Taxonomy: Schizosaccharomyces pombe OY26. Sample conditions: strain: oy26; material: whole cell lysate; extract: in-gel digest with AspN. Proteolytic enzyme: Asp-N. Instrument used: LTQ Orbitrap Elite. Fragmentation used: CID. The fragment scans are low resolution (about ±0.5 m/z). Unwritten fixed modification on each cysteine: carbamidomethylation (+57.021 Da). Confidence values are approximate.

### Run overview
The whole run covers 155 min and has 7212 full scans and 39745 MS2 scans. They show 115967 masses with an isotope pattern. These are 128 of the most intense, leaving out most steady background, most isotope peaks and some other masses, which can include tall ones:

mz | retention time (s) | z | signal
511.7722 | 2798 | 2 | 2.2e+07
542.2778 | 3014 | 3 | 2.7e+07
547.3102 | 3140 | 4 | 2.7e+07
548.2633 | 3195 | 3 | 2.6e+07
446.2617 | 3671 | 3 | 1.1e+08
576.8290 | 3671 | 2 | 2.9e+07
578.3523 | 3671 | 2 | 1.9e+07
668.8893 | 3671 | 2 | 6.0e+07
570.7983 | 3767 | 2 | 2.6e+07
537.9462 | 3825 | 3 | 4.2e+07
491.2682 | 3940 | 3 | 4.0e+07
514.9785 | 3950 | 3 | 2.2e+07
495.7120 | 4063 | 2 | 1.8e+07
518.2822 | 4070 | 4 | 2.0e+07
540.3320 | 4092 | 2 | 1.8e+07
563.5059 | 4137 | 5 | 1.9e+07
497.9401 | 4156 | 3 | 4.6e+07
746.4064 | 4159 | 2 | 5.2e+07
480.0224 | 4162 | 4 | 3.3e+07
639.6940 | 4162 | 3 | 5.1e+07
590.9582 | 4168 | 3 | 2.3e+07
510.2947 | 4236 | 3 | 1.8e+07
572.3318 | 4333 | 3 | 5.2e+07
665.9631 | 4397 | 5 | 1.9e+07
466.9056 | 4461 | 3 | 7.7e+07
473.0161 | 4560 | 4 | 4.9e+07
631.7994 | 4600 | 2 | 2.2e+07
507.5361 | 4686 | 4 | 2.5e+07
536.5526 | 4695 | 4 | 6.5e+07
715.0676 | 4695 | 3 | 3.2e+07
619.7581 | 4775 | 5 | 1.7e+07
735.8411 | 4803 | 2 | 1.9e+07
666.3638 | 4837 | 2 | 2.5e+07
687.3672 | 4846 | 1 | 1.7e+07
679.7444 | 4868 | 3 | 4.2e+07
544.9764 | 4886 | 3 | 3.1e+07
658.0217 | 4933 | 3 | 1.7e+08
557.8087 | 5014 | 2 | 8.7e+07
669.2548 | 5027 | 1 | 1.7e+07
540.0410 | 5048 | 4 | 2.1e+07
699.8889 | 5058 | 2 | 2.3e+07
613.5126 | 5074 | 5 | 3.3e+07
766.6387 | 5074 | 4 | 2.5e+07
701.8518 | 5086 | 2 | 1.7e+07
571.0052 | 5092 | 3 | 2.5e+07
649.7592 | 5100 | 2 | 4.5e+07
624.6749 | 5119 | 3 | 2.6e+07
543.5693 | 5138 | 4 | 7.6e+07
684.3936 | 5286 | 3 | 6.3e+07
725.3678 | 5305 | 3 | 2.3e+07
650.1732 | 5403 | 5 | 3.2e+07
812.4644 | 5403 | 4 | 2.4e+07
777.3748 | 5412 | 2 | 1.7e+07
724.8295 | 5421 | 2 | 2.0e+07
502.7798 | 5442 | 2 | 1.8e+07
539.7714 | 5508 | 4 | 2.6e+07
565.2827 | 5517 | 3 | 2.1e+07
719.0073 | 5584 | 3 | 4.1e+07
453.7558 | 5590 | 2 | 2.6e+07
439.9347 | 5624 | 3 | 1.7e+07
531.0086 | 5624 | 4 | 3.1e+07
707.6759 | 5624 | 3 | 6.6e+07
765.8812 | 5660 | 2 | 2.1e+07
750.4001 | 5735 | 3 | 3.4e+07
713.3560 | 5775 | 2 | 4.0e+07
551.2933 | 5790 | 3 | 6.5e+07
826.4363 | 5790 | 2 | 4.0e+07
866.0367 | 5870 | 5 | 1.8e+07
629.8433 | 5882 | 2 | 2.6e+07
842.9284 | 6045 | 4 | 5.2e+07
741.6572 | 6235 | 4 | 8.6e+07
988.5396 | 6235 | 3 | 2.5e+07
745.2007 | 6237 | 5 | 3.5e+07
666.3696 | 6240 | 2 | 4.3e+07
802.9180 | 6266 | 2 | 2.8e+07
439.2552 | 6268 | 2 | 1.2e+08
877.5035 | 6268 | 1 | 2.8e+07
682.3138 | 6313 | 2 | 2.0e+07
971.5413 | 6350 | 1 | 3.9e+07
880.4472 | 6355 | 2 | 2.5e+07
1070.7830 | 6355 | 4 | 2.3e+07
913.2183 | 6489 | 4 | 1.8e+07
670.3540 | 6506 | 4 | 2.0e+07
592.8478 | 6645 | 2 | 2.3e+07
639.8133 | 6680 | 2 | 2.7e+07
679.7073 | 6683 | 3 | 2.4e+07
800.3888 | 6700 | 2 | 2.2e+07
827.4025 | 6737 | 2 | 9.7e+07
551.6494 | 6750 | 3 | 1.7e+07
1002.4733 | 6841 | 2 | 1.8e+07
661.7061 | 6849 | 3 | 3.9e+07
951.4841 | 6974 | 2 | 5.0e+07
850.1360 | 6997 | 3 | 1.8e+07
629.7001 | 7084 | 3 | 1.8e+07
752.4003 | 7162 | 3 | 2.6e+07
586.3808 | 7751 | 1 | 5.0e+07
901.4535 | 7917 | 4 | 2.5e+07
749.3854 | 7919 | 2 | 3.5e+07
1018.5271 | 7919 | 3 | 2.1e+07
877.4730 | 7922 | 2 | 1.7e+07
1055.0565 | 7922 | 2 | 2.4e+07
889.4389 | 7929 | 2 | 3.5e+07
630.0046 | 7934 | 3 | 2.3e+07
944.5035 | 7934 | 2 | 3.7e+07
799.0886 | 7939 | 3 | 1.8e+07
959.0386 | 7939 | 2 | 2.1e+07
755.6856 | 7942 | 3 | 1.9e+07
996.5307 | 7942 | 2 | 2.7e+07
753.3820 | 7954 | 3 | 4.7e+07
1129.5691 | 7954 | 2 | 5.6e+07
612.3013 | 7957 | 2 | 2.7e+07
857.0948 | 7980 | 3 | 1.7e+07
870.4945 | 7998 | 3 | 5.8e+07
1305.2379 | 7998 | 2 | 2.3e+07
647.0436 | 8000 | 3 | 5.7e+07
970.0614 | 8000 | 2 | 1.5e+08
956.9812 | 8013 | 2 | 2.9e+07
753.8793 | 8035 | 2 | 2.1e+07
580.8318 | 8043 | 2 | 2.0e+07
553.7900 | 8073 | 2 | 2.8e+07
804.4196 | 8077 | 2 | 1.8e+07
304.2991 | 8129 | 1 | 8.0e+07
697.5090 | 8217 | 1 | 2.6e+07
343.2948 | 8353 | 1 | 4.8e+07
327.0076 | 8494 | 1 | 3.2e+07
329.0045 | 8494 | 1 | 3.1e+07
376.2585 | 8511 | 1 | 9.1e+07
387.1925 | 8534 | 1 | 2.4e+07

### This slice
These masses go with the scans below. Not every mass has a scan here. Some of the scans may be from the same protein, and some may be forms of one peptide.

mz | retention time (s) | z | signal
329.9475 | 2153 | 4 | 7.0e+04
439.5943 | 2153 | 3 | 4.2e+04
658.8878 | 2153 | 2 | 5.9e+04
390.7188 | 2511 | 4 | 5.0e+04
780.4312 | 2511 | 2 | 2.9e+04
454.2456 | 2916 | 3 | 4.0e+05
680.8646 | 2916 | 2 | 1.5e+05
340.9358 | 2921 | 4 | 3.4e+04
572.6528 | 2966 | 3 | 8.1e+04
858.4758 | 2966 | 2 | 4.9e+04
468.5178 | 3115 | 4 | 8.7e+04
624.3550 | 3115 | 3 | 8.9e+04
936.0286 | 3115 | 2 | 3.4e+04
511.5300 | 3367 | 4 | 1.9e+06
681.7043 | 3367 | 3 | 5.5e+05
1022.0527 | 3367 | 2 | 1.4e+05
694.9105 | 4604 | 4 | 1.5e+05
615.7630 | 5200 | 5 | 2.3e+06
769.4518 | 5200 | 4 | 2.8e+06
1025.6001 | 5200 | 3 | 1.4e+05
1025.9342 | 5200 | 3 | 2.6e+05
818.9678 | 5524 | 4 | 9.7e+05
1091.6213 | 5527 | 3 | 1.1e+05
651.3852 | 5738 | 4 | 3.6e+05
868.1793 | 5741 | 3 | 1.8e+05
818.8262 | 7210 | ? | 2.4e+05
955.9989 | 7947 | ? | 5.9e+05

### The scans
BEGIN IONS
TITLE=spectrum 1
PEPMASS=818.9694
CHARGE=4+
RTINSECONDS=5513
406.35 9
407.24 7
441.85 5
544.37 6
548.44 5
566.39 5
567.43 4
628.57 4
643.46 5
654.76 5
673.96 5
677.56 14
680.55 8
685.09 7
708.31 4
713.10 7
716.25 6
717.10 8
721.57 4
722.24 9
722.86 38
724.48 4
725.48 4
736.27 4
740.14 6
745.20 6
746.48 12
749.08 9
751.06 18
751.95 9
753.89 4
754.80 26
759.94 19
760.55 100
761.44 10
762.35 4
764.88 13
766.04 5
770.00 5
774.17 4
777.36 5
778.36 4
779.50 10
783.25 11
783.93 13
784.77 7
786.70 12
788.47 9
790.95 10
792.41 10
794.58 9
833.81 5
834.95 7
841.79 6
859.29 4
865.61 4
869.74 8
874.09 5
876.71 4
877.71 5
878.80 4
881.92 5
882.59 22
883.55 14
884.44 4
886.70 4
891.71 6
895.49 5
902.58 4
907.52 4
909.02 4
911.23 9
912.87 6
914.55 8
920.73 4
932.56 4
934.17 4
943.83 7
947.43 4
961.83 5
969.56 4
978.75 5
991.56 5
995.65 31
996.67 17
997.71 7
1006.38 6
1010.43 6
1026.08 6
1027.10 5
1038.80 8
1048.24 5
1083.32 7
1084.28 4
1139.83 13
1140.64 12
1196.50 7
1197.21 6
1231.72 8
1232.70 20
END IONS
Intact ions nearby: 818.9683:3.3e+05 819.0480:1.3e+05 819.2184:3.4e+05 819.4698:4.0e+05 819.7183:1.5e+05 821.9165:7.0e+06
Candidates, best first:
1. [Delta:H(2)C(2)]-DGDKTKWGGKGVLKAVGNVNNIIAPAVVKANL, probability 40%
From: Enolase 1-1 (eno101, P40370), if the peptide is right
Annotated peaks: 406.35 [y8^2+]; 544.37 [y5]; 643.46 [y6]; 722.86 [b21^3+]; 749.08 [b14^2+]; 760.55 [b22^3+]; 794.58 [y8-NH3]; 882.59 [y9]; 883.55 [y9 iso1]; 914.55 [b8]; 995.65 [y10]; 996.67 [y10 iso1]; 1139.83 [b22^2+]; 1231.72 [b24^2+]

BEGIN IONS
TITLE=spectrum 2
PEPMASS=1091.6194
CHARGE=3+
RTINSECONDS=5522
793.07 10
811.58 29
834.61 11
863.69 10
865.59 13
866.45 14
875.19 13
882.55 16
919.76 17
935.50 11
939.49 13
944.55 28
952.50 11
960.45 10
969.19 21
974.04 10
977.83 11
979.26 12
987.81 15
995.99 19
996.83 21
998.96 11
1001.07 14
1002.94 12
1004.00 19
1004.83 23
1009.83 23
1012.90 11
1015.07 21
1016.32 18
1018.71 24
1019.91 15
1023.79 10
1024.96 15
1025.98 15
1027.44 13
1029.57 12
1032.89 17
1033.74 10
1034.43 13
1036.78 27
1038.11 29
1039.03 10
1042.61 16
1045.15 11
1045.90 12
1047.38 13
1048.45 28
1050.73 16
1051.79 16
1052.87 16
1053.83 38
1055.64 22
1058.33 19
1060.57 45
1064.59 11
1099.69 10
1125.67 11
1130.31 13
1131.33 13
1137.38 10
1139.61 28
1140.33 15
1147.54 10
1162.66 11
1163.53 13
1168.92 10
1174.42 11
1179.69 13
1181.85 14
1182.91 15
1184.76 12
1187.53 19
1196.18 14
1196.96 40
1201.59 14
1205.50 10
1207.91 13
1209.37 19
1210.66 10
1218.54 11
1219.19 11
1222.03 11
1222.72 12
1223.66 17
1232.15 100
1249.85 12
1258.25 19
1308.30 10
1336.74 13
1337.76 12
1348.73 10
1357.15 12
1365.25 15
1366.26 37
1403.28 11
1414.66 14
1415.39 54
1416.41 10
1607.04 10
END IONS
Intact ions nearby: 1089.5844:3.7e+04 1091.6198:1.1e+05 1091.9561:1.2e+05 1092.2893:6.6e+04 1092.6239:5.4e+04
Candidates, best first:
1. [Delta:H(2)C(2)]-DGDKTKWGGKGVLKAVGNVNNIIAPAVVKANL, probability 30%
From: Enolase 1-1 (eno101, P40370), if the peptide is right
Annotated peaks: 811.58 [y8]; 882.55 [y9]; 919.76 [b18^2+]; 969.19 [b19^2+]; 1009.83 [y20^2+]; 1099.69 [b10]; 1139.61 [b22^2+ or b11-NH3]; 1196.18 [b23^2+]; 1222.72 [y12]; 1232.15 [b24^2+]; 1336.74 [y13]; 1337.76 [y13 iso1]; 1365.25 [b27^2+]; 1366.26 [y27^2+]; 1607.04 [y16]

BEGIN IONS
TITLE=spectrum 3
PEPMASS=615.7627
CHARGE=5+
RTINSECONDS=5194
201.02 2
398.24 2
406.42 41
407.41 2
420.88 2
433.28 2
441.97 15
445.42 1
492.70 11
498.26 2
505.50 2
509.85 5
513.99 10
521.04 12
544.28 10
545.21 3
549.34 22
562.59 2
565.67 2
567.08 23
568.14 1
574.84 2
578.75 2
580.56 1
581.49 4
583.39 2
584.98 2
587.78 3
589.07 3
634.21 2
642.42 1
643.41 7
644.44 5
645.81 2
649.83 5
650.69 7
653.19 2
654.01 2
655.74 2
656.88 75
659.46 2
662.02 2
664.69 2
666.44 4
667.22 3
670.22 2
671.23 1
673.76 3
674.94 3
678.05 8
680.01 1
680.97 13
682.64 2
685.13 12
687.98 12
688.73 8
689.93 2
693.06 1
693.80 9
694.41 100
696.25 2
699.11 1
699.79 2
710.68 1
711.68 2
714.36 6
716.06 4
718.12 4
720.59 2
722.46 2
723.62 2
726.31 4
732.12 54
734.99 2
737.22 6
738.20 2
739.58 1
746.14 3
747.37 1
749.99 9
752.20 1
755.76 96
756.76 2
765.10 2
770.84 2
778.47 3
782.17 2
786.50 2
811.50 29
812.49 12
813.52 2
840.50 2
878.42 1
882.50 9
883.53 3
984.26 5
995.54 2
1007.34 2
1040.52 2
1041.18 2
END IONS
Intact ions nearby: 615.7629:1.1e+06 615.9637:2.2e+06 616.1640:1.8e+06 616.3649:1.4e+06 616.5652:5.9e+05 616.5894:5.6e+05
Candidates, best first:
1. DKTKWGGKGVLKAVGNVNNIIAPAVVKANL, probability 99%
From: Enolase 1-1 (eno101, P40370)
Annotated peaks: 406.42 [y8^2+]; 441.97 [y9^2+]; 498.26 [y10^2+]; 544.28 [y5]; 545.21 [y5 iso1]; 643.41 [y6]; 649.83 [b12^2+]; 659.46 [b5]; 694.41 [b20^3+]; 714.36 [y7]; 732.12 [b21^3+]; 755.76 [b22^3+]; 811.50 [y8]; 812.49 [y8 iso1]; 882.50 [y9]

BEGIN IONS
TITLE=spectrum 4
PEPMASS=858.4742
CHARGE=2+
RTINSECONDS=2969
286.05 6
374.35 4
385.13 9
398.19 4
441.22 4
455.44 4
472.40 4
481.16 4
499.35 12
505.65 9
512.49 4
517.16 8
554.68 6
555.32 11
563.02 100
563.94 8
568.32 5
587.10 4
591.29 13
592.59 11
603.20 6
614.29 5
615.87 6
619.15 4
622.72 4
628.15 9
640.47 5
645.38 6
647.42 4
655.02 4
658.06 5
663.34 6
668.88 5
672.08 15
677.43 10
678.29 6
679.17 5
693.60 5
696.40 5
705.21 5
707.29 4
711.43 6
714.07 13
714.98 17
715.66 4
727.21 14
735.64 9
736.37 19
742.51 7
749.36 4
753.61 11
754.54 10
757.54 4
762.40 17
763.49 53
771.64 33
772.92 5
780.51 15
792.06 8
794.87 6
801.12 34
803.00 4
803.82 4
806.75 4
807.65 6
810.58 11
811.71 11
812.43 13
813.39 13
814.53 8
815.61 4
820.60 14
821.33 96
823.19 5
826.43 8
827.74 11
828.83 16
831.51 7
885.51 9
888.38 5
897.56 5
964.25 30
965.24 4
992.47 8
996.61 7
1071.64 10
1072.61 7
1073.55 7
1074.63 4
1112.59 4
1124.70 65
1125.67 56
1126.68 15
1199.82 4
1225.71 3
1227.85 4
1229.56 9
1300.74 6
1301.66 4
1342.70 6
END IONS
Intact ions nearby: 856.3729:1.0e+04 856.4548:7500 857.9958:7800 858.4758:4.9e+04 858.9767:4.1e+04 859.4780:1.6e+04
Candidates, best first:
1. DGDKTKWGGKGVLKAVG, probability 99%
From: Enolase 1-1 (eno101, P40370)
Annotated peaks: 374.35 [y4]; 398.19 [b4-H2O]; 499.35 [b5-H2O]; 517.16 [b5]; 568.32 [y6-H2O]; 628.15 [b6-NH3]; 645.38 [b6]; 672.08 [b13^2+]; 714.98 [y14^2+]; 763.49 [y15-H2O^2+]; 771.64 [y8]; 801.12 [y16^2+]; 821.33 [b16^2+]; 831.51 [b7]; 885.51 [y10]; 888.38 [b8]; 1071.64 [y11]; 1072.61 [y11 iso1]; 1073.55 [b10]; 1074.63 [b10 iso1]; 1112.59 [b11-H2O]; 1199.82 [y12]; 1229.56 [b12]; 1300.74 [y13]; 1301.66 [y13 iso1]; 1342.70 [b13]

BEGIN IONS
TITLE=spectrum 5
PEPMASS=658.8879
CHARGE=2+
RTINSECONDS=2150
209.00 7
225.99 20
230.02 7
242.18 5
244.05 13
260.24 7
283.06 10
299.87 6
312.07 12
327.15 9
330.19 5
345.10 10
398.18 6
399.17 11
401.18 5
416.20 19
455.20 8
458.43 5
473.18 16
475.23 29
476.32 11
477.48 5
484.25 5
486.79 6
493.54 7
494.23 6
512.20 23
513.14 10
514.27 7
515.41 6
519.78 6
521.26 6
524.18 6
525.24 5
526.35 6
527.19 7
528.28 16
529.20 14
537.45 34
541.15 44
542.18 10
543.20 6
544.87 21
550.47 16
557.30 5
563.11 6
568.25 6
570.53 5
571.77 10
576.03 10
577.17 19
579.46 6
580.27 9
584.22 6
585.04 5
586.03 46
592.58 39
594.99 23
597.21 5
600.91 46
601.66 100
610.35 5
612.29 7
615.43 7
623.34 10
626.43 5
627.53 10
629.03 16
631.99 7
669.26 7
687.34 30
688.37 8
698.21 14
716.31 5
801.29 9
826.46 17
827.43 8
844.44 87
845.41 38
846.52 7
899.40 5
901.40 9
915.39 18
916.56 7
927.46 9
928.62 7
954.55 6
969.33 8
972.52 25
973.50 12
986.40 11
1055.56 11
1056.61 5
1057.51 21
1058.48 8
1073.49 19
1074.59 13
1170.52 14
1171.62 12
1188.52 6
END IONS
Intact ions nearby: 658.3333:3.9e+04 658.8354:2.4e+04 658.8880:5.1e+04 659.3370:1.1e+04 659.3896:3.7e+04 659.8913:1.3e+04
Candidates, best first:
1. DKTKWGGKGVLK, probability 95%
From: Enolase 1-1 (eno101, P40370)
Annotated peaks: 225.99 [b2-H2O]; 242.18 [y2-H2O]; 244.05 [b2]; 260.24 [y2]; 327.15 [b3-H2O]; 345.10 [b3]; 398.18 [y4-H2O]; 399.17 [y4-NH3]; 416.20 [y4]; 455.20 [b4-H2O]; 473.18 [b4]; 486.79 [y9^2+]; 526.35 [y5-H2O]; 527.19 [y5-NH3]; 537.45 [y10^2+]; 584.22 [y6-NH3]; 586.03 [b11^2+]; 601.66 [y11^2+]; 698.21 [b6-H2O]; 716.31 [b6]; 826.46 [y8-H2O]; 844.44 [y8]; 845.41 [y8 iso1]; 901.40 [b8]; 954.55 [y9-H2O]; 972.52 [y9]; 973.50 [y9 iso1]; 1055.56 [y10-H2O]; 1057.51 [b10]; 1058.48 [b10 iso1]; 1073.49 [y10]; 1074.59 [y10 iso1]; 1170.52 [b11]; 1171.62 [b11 iso1]

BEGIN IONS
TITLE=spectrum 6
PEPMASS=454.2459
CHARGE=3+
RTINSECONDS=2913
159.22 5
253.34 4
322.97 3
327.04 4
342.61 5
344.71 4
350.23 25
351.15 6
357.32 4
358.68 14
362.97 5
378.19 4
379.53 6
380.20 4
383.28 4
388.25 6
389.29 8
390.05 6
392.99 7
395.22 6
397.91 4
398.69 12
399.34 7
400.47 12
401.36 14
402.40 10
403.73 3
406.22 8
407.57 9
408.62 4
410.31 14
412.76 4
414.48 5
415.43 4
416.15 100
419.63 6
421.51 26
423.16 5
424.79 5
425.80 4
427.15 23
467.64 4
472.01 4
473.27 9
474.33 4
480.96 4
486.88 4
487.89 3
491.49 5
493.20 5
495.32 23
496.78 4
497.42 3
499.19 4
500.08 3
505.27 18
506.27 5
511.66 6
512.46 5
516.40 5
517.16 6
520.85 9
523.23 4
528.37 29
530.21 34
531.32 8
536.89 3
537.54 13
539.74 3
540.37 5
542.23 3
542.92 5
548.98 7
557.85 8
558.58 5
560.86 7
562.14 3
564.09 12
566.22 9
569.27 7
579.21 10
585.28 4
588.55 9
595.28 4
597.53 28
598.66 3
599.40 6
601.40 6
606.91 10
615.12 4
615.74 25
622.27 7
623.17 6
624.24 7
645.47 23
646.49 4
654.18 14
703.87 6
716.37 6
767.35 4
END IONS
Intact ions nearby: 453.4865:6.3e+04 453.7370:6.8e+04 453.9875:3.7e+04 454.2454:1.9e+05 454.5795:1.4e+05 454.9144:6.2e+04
Relative to scan 4, the neutral mass is about 355.22 Da lighter. The peaks in common include scan 4's b5. Shifted by that mass: that scan's y10 to 530.21 (y6 here), y11 to 716.37 (y7 here).
Candidates, best first:
1. DGDKTKWGGKGVL, probability 99%
From: Enolase 1-1 (eno101, P40370)
Annotated peaks: 517.16 [b5]; 528.37 [b10-H2O^2+ or y10-H2O^2+]; 530.21 [y6]; 531.32 [y6 iso1]; 537.54 [y10^2+ or b10^2+]; 566.22 [b11^2+]; 615.74 [b12^2+]; 716.37 [y7]

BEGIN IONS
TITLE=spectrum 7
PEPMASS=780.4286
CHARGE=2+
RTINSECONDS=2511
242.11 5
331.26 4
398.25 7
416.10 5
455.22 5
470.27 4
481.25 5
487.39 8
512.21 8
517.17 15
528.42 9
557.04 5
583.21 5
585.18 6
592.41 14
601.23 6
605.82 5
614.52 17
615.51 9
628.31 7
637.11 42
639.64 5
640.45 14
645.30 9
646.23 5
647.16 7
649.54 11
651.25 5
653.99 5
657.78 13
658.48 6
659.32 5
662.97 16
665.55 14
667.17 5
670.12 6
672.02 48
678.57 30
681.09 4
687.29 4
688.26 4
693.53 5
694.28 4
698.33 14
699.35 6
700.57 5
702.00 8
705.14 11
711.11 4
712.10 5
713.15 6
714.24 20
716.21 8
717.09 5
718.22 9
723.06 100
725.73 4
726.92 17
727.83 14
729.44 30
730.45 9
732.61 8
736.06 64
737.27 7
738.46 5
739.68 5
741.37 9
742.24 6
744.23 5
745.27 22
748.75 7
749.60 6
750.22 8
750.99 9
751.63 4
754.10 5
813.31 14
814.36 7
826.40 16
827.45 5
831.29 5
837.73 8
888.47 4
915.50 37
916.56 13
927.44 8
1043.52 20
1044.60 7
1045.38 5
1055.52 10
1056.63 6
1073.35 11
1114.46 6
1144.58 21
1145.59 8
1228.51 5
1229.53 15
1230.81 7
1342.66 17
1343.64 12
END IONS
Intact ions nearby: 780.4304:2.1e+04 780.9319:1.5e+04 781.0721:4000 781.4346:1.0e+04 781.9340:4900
Against scan 4, the neutral mass is about 156.09 Da lighter. Recurring here: that scan's b5, b6, b7, b8, b10, b12, b13 and b13^2+. Shifted by that mass, divided by the ion's charge: that scan's y10 to 729.44 (y8 here), y11 to 915.50 (y9 here), y12 to 1043.52 (y10 here), y13 to 1144.58 (y11 here), y14^2+ to 637.11 (y12^2+ here).
Candidates, best first:
1. DGDKTKWGGKGVLKA, probability 99%
From: Enolase 1-1 (eno101, P40370)
Annotated peaks: 331.26 [y3]; 416.10 [b4]; 470.27 [y5-NH3]; 487.39 [y5]; 517.17 [b5]; 628.31 [b6-NH3]; 637.11 [y12^2+]; 645.30 [b6]; 672.02 [b13^2+]; 723.06 [y14^2+]; 729.44 [y8]; 730.45 [y8 iso1]; 736.06 [b14^2+]; 813.31 [b7-H2O]; 831.29 [b7]; 888.47 [b8]; 915.50 [y9]; 916.56 [y9 iso1]; 927.44 [b9-H2O]; 1043.52 [y10]; 1044.60 [y10 iso1]; 1055.52 [b10-H2O]; 1056.63 [b10-H2O iso1]; 1073.35 [b10]; 1144.58 [y11]; 1145.59 [y11 iso1]; 1229.53 [b12]; 1342.66 [b13]; 1343.64 [b13 iso1]

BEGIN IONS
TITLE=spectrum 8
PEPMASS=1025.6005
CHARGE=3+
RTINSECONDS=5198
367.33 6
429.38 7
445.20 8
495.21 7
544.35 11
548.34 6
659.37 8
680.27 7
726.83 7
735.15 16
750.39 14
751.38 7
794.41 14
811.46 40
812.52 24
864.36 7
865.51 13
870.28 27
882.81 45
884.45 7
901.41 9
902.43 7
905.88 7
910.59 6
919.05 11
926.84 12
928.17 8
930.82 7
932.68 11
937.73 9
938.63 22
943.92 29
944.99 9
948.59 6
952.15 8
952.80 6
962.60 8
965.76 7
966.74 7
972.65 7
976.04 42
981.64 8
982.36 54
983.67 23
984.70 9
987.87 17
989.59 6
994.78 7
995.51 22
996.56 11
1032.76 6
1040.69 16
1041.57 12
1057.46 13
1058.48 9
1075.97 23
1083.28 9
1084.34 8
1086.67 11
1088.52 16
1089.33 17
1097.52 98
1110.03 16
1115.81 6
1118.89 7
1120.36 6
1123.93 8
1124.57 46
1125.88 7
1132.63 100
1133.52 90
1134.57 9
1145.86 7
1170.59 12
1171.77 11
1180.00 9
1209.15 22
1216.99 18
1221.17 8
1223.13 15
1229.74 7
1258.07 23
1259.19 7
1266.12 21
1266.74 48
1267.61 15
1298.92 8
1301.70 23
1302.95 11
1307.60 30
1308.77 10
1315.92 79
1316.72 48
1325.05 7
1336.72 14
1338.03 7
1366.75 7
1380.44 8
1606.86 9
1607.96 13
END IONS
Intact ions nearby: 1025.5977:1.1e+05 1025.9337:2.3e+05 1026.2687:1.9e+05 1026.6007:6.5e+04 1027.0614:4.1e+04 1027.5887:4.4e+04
Same neutral mass as scan 3, at another charge and at about the same time. Recurring here: scan 3's b5, y5, y8 and y9.
Candidates, best first:
1. DKTKWGGKGVLKAVGNVNNIIAPAVVKANL, probability 99%
From: Enolase 1-1 (eno101, P40370)
Annotated peaks: 445.20 [y4]; 544.35 [y5]; 659.37 [b5]; 735.15 [b14^2+]; 794.41 [y8-NH3]; 811.46 [y8]; 812.52 [y8 iso1]; 865.51 [y9-NH3]; 870.28 [b17^2+]; 882.81 [y9]; 884.45 [b8-NH3]; 901.41 [b8]; 926.84 [b18^2+]; 982.36 [b29^3+]; 995.51 [y10]; 996.56 [y10 iso1]; 1040.69 [b20^2+]; 1057.46 [b10]; 1058.48 [b10 iso1]; 1097.52 [b21^2+]; 1132.63 [b22^2+]; 1170.59 [b11]; 1171.77 [b11 iso1]; 1180.00 [y24^2+]; 1209.15 [y25^2+]; 1216.99 [b24^2+]; 1266.12 [b25^2+]; 1298.92 [b12]; 1301.70 [y26^2+]; 1315.92 [b26^2+]; 1336.72 [y13]; 1606.86 [y16]

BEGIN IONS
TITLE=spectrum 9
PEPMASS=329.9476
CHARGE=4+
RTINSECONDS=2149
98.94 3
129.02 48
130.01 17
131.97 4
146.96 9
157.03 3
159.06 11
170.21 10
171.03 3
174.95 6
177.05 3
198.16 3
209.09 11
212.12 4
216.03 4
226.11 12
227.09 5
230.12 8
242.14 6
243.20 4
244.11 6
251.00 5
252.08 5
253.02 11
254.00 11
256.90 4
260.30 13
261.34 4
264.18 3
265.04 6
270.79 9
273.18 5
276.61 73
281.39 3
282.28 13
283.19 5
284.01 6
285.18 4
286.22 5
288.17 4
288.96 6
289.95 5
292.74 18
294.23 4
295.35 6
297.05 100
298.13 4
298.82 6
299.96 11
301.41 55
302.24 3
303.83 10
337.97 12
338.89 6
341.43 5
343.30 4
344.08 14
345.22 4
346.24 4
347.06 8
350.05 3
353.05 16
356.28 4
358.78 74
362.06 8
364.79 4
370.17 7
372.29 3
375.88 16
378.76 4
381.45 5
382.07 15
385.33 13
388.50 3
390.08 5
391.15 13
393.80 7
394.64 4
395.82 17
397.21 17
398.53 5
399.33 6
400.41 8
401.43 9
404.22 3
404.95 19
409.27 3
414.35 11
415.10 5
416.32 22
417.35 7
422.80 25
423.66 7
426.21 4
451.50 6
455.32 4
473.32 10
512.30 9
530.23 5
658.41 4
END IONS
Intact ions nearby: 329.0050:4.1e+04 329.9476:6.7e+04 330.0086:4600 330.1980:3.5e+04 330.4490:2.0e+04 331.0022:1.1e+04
Same neutral mass as scan 5, in a different charge state and at about the same time. Shared peaks include that scan's b2, b4, y2 and y4.
Candidates, best first:
1. DKTKWGGKGVLK, probability 99%
From: Enolase 1-1 (eno101, P40370)
Annotated peaks: 129.02 [y1-H2O]; 146.96 [y1]; 159.06 [immonium W]; 226.11 [b2-H2O]; 244.11 [b2]; 260.30 [y2]; 301.41 [y6^2+]; 358.78 [b6^2+ or y10^3+]; 391.15 [b11^3+]; 401.43 [y11^3+]; 416.32 [y4]; 417.35 [y4 iso1]; 422.80 [y8^2+]; 473.32 [b4]; 658.41 [y7]

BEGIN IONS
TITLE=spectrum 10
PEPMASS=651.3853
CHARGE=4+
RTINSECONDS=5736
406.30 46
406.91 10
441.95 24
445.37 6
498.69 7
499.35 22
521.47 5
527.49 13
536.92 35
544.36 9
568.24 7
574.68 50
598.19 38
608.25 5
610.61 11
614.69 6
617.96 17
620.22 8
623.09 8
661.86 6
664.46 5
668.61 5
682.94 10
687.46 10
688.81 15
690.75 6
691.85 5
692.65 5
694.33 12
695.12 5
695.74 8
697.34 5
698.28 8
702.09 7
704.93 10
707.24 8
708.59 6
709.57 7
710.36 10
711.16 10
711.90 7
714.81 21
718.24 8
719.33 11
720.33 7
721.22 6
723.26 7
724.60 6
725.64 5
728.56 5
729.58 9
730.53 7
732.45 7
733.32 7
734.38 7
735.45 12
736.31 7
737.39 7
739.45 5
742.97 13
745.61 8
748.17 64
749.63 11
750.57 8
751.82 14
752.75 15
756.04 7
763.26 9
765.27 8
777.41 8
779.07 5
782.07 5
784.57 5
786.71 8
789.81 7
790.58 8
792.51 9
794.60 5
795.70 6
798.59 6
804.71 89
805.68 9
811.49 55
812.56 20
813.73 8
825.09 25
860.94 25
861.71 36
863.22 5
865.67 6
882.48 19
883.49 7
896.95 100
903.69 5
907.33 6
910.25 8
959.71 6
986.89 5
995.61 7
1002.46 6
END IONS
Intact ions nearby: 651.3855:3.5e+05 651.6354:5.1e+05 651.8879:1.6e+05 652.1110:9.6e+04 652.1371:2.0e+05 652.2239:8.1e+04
Relative to scan 3, the neutral mass is about 472.27 Da lighter. Recurring here: that scan's y5, y8, y8^2+, y9 and y9^2+. Shifted by that mass, divided by the ion's charge: scan 3's b20^3+ to 536.92 (b16^3+ here), b21^3+ to 574.68 (b17^3+ here), b22^3+ to 598.19 (b18^3+ here).
Candidates, best first:
1. WGGKGVLKAVGNVNNIIAPAVVKANL, probability 99%
From: Enolase 1-1 (eno101, P40370)
Annotated peaks: 406.30 [y8^2+]; 441.95 [y9^2+]; 445.37 [y4]; 536.92 [b16^3+]; 544.36 [y5]; 574.68 [b17^3+]; 598.19 [b18^3+]; 698.28 [b7]; 748.17 [b15^2+]; 804.71 [b16^2+]; 811.49 [y8]; 812.56 [y8 iso1]; 860.94 [b17^2+]; 882.48 [y9]; 883.49 [y9 iso1]; 896.95 [b18^2+]; 995.61 [y10]

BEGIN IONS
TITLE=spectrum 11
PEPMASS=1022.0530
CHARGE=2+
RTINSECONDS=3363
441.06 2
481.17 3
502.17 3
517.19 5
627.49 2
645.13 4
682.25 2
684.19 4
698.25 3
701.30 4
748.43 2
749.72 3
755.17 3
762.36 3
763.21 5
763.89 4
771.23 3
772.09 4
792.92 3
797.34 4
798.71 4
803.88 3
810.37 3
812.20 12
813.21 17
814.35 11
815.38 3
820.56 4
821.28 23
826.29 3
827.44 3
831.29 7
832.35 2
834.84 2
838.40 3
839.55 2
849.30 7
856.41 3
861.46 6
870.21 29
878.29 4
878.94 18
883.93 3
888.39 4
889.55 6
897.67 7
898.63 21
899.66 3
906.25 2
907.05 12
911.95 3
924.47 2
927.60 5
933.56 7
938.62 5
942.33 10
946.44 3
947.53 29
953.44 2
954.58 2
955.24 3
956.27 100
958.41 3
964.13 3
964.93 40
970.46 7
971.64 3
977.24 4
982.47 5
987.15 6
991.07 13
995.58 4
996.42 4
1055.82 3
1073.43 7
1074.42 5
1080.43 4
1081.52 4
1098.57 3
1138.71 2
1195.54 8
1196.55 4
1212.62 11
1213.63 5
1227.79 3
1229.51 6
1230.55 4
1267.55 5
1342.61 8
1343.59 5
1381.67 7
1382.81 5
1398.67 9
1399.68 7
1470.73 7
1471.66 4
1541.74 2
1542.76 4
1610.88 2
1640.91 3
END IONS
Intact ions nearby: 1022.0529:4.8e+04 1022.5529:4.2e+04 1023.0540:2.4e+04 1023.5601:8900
Compared with scan 4, this peptide measures about 327.16 Da heavier. The peaks in common include that scan's b5, b6, b7, b8, b10, b12 and b13. Moved by the same mass, divided by the ion's charge: that scan's y4 to 701.30 (y7 here), y8 to 1098.57 (y11 here), y10 to 1212.62 (y13 here), y11 to 1398.67 (y14 here), y14^2+ to 878.94 (y17^2+ here).
Candidates, best first:
1. DGDKTKWGGKGVLKAVGNVN, probability 99%
From: Enolase 1-1 (eno101, P40370)
Annotated peaks: 502.17 [y5]; 517.19 [b5]; 645.13 [b6]; 701.30 [y7]; 797.34 [y8-NH3]; 813.21 [b7-H2O]; 831.29 [b7]; 832.35 [b7 iso1]; 870.21 [b8-H2O]; 878.94 [y17^2+]; 888.39 [b8]; 953.44 [y10-NH3]; 956.27 [b19^2+]; 964.93 [y19^2+]; 970.46 [y10]; 971.64 [y10 iso1]; 1073.43 [b10]; 1074.42 [b10 iso1]; 1098.57 [y11]; 1195.54 [y13-NH3]; 1196.55 [y13-NH3 iso1]; 1212.62 [y13]; 1213.63 [y13 iso1]; 1229.51 [b12]; 1230.55 [b12 iso1]; 1342.61 [b13]; 1343.59 [b13 iso1]; 1381.67 [y14-NH3]; 1382.81 [y14-NH3 iso1]; 1398.67 [y14]; 1399.68 [y14 iso1]; 1470.73 [b14]; 1471.66 [b14 iso1]; 1541.74 [b15]; 1640.91 [b16]

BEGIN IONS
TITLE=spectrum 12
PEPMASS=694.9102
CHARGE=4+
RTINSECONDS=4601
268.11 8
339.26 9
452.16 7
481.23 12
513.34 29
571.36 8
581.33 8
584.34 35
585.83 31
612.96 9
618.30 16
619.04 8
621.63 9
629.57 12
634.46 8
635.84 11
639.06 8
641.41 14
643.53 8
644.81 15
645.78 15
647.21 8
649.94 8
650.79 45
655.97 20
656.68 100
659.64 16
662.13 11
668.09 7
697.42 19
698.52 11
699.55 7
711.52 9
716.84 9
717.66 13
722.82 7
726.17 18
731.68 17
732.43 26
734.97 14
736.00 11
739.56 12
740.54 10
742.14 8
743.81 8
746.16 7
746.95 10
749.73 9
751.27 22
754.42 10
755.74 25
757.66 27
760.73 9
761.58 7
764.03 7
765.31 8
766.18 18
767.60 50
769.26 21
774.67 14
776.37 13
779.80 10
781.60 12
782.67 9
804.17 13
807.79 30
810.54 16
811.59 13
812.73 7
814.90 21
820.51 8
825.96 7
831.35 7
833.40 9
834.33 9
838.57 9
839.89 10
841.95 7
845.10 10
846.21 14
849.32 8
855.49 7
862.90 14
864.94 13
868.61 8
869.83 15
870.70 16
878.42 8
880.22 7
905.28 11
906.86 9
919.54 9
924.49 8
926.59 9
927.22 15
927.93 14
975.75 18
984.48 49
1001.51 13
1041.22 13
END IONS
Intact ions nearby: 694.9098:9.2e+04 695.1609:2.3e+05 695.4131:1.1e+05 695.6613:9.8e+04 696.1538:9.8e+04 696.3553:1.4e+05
Against scan 3, this peptide measures about 298.17 Da lighter. Shared peaks include scan 3's b12^2+. Moved by the same mass, divided by the ion's charge: scan 3's b22^3+ to 656.68 (b19^3+ here), y8 to 513.34 (y5 here), y9 to 584.34 (y6 here).
Candidates, best first:
1. DKTKWGGKGVLKAVGNVNNIIAPAVVK, probability 99%
From: Enolase 1-1 (eno101, P40370)
Annotated peaks: 513.34 [y5]; 584.34 [y6]; 585.83 [b11^2+]; 649.94 [b12^2+]; 656.68 [b19^3+]; 697.42 [y7]; 734.97 [b14^2+]; 804.17 [y16^2+]; 810.54 [y8]; 820.51 [b16^2+]; 924.49 [y9]; 927.22 [b18^2+]; 984.48 [b19^2+]

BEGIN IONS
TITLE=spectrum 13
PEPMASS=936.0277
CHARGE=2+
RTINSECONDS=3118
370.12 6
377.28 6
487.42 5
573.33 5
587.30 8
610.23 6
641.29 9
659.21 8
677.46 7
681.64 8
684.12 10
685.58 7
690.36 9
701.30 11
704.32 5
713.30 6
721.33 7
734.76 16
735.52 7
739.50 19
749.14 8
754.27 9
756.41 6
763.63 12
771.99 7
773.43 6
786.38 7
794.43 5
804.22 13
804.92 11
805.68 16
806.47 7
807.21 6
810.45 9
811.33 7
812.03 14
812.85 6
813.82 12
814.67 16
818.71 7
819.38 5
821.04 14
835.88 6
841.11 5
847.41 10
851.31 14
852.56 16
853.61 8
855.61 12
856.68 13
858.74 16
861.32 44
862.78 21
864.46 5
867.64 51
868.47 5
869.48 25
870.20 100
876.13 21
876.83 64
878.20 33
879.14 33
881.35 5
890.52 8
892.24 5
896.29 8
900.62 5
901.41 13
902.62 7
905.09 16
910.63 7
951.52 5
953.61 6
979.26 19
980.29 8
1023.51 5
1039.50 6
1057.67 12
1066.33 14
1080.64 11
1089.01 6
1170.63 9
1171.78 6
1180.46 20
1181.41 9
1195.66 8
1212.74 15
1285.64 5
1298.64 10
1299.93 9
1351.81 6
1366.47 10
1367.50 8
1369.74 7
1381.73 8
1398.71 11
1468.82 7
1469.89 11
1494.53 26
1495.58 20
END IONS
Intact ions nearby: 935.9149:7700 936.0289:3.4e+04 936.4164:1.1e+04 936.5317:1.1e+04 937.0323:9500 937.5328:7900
Compared with scan 11, this peptide measures about 172.05 Da lighter. Shared peaks include scan 11's y7, y13 and y14. Shifted by that mass: scan 11's b7 to 659.21 (b5 here), b10 to 901.41 (b8 here), b12 to 1057.67 (b10 here), b13 to 1170.63 (b11 here), b14 to 1298.64 (b12 here).
Candidates, best first:
1. DKTKWGGKGVLKAVGNVN, probability 99%
From: Enolase 1-1 (eno101, P40370)
Annotated peaks: 573.33 [y6]; 641.29 [b5-H2O]; 659.21 [b5]; 701.30 [y7]; 756.41 [b7-NH3]; 773.43 [b7]; 814.67 [y8 or y16^2+]; 870.20 [b17^2+]; 901.41 [b8]; 953.61 [y10-NH3]; 1039.50 [b10-H2O]; 1057.67 [b10]; 1170.63 [b11]; 1171.78 [b11 iso1]; 1195.66 [y13-NH3]; 1212.74 [y13]; 1298.64 [b12]; 1351.81 [b13-H2O]; 1369.74 [b13]; 1381.73 [y14-NH3]; 1398.71 [y14]; 1468.82 [b14]

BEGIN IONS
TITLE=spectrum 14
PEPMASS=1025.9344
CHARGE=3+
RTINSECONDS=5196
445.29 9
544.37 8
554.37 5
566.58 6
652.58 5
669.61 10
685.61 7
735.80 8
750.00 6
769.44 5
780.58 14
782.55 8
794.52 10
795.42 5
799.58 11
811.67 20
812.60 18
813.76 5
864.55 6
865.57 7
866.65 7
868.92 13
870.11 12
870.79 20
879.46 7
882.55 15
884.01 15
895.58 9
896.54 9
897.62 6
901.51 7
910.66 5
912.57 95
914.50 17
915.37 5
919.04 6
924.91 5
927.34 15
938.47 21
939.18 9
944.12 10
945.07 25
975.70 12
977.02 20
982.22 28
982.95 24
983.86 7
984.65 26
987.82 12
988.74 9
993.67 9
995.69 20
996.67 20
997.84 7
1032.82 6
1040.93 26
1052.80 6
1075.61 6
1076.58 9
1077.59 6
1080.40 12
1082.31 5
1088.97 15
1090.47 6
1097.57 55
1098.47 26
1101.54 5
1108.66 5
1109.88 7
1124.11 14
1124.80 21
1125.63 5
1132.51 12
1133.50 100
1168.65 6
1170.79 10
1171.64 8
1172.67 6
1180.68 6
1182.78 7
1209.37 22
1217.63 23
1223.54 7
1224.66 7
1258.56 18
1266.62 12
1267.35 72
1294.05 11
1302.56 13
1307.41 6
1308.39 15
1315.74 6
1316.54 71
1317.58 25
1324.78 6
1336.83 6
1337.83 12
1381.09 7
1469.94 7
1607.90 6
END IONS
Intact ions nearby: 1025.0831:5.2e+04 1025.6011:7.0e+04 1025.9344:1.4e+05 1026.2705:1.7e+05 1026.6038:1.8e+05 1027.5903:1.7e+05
Candidates, best first:
1. DKTKWGGKGVLKAVGNVNN[Deamidated]IIAPAVVKANL, probability 45%
2. DKTKWGGKGVLKAVGNVN[Deamidated]NIIAPAVVKANL, probability 30%
3. DKTKWGGKGVLKAVGN[Deamidated]VNNIIAPAVVKANL, probability 10%
From: Enolase 1-1 (eno101, P40370)
Annotated peaks (best match): 445.29 [y4]; 544.37 [y5]; 669.61 [y13^2+]; 685.61 [b13^2+]; 794.52 [y8-NH3]; 795.42 [y8-NH3 iso1]; 811.67 [y8 or b16-H2O^2+]; 864.55 [y9-H2O]; 865.57 [y9-NH3]; 868.92 [y26^3+]; 882.55 [y9]; 901.51 [b8]; 927.34 [b18^2+]; 975.70 [b19-H2O^2+]; 984.65 [b19^2+]; 987.82 [y29^3+]; 995.69 [y10]; 1097.57 [b21^2+]; 1108.66 [y11]; 1133.50 [b22^2+]; 1170.79 [b11]; 1171.64 [b11 iso1]; 1180.68 [y24^2+]; 1209.37 [y25^2+]; 1217.63 [b24^2+]; 1266.62 [b25^2+]; 1302.56 [y26^2+]; 1316.54 [b26^2+]; 1337.83 [y13]; 1607.90 [y16]

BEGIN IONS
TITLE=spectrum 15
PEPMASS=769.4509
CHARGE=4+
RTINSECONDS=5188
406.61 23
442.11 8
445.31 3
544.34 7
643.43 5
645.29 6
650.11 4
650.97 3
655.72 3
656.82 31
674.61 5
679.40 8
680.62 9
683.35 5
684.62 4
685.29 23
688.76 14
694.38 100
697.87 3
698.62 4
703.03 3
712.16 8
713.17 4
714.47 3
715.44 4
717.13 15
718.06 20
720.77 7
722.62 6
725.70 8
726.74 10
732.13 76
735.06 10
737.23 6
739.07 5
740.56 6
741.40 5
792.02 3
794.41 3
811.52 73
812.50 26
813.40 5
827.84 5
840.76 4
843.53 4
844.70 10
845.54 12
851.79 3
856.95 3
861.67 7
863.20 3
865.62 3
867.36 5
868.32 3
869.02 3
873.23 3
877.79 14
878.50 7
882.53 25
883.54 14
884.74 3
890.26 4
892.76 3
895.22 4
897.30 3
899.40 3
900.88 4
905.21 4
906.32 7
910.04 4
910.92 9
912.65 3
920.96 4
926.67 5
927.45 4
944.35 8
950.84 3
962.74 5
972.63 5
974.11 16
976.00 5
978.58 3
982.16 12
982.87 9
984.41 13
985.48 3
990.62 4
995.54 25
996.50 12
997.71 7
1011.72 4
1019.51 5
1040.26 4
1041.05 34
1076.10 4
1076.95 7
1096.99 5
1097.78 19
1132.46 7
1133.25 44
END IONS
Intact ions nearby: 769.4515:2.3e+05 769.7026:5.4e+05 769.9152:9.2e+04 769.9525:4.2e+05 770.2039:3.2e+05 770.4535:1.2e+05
The same neutral mass as scan 3, in a different charge state and at about the same time. Recurring here: that scan's b20^3+, b21^3+, y5, y6, y7, y8 and y9.
Candidates, best first:
1. DKTKWGGKGVLKAVGNVNNIIAPAVVKANL, probability 99%
From: Enolase 1-1 (eno101, P40370)
Annotated peaks: 544.34 [y5]; 643.43 [y6]; 656.82 [b19^3+]; 685.29 [b13^2+]; 694.38 [b20^3+]; 714.47 [y7]; 732.13 [b21^3+]; 735.06 [b14^2+]; 811.52 [y8]; 812.50 [y8 iso1]; 844.70 [b25^3+ or y17-H2O^2+]; 877.79 [b26^3+]; 882.53 [y9]; 883.54 [y9 iso1]; 910.92 [y27^3+]; 982.16 [b29^3+]; 984.41 [b19^2+]; 995.54 [y10]; 996.50 [y10 iso1]; 1041.05 [b20^2+]

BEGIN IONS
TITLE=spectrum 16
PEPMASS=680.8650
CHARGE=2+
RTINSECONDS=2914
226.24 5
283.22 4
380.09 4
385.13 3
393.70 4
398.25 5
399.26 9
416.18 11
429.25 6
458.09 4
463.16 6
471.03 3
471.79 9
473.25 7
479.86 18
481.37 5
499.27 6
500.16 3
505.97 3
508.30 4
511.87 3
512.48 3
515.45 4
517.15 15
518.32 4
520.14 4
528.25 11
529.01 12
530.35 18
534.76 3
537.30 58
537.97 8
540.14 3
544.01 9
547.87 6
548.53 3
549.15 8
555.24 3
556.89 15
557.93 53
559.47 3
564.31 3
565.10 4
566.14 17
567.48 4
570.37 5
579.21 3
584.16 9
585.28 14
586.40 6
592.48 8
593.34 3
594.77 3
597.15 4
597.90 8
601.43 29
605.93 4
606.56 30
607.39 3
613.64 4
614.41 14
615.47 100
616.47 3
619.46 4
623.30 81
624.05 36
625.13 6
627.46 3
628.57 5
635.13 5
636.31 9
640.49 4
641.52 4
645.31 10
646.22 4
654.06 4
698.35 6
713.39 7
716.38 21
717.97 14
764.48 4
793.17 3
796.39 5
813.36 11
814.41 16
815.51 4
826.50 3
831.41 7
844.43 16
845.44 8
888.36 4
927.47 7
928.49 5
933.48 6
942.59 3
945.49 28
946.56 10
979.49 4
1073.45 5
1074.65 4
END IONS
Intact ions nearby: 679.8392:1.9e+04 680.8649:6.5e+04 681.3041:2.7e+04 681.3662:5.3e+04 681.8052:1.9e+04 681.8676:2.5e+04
The same neutral mass as scan 6, in a different charge state and at about the same time. The peaks in common include scan 6's b5, b12^2+, y6 and y7.
Candidates, best first:
1. DGDKTKWGGKGVL, probability 99%
From: Enolase 1-1 (eno101, P40370)
Annotated peaks: 399.26 [y4-NH3 or b4-NH3]; 416.18 [b4 or y4]; 499.27 [b5-H2O]; 517.15 [b5]; 518.32 [b5 iso1]; 528.25 [y10-H2O^2+ or b10-H2O^2+]; 530.35 [y6]; 537.30 [y10^2+ or b10^2+]; 614.41 [y12-H2O^2+]; 615.47 [b12^2+]; 623.30 [y12^2+]; 645.31 [b6]; 646.22 [b6 iso1]; 716.38 [y7]; 813.36 [b7-H2O]; 814.41 [b7-NH3]; 815.51 [b7-NH3 iso1]; 831.41 [b7]; 844.43 [y8]; 845.44 [y8 iso1]; 888.36 [b8]; 945.49 [y9]; 946.56 [y9 iso1]; 1073.45 [b10]

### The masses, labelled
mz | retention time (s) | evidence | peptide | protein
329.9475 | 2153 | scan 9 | DKTKWGGKGVLK | eno101
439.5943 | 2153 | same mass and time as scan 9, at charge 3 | DKTKWGGKGVLK | eno101
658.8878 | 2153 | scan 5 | DKTKWGGKGVLK | eno101
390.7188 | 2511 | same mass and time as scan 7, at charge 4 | DGDKTKWGGKGVLKA | eno101
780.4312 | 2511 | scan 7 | DGDKTKWGGKGVLKA | eno101
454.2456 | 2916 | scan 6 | DGDKTKWGGKGVL | eno101
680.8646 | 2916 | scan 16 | DGDKTKWGGKGVL | eno101
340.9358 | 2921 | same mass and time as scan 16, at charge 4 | DGDKTKWGGKGVL | eno101
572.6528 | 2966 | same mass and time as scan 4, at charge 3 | DGDKTKWGGKGVLKAVG | eno101
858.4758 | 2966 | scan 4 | DGDKTKWGGKGVLKAVG | eno101
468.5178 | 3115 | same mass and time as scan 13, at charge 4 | DKTKWGGKGVLKAVGNVN | eno101
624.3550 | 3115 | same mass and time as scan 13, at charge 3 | DKTKWGGKGVLKAVGNVN | eno101
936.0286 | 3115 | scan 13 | DKTKWGGKGVLKAVGNVN | eno101
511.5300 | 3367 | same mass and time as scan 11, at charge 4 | DGDKTKWGGKGVLKAVGNVN | eno101
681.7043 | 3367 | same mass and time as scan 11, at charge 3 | DGDKTKWGGKGVLKAVGNVN | eno101
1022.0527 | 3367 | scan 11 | DGDKTKWGGKGVLKAVGNVN | eno101
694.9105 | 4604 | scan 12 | DKTKWGGKGVLKAVGNVNNIIAPAVVK | eno101
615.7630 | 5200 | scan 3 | DKTKWGGKGVLKAVGNVNNIIAPAVVKANL | eno101
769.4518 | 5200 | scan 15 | DKTKWGGKGVLKAVGNVNNIIAPAVVKANL | eno101
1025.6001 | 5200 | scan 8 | DKTKWGGKGVLKAVGNVNNIIAPAVVKANL | eno101
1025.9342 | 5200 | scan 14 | DKTKWGGKGVLKAVGNVNN[Deamidated]IIAPAVVKANL (uncertain) | eno101
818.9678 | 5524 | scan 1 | [Delta:H(2)C(2)]-DGDKTKWGGKGVLKAVGNVNNIIAPAVVKANL (only a guess) | eno101, if the peptide is right
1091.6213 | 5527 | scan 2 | [Delta:H(2)C(2)]-DGDKTKWGGKGVLKAVGNVNNIIAPAVVKANL (only a guess) | eno101, if the peptide is right
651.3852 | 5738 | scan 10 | WGGKGVLKAVGNVNNIIAPAVVKANL | eno101
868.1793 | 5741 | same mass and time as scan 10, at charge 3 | WGGKGVLKAVGNVNNIIAPAVVKANL | eno101
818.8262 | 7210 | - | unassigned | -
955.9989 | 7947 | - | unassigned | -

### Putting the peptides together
- Scans 3, 4, 5, 6, 7, 8, 9, 10, 11, 12, 13, 14, 15 and 16: 9 peptides of Enolase 1-1 (eno101, P40370). These scans cover residues 51-82 of its 439 residues. Scans 1 and 2 may belong here too.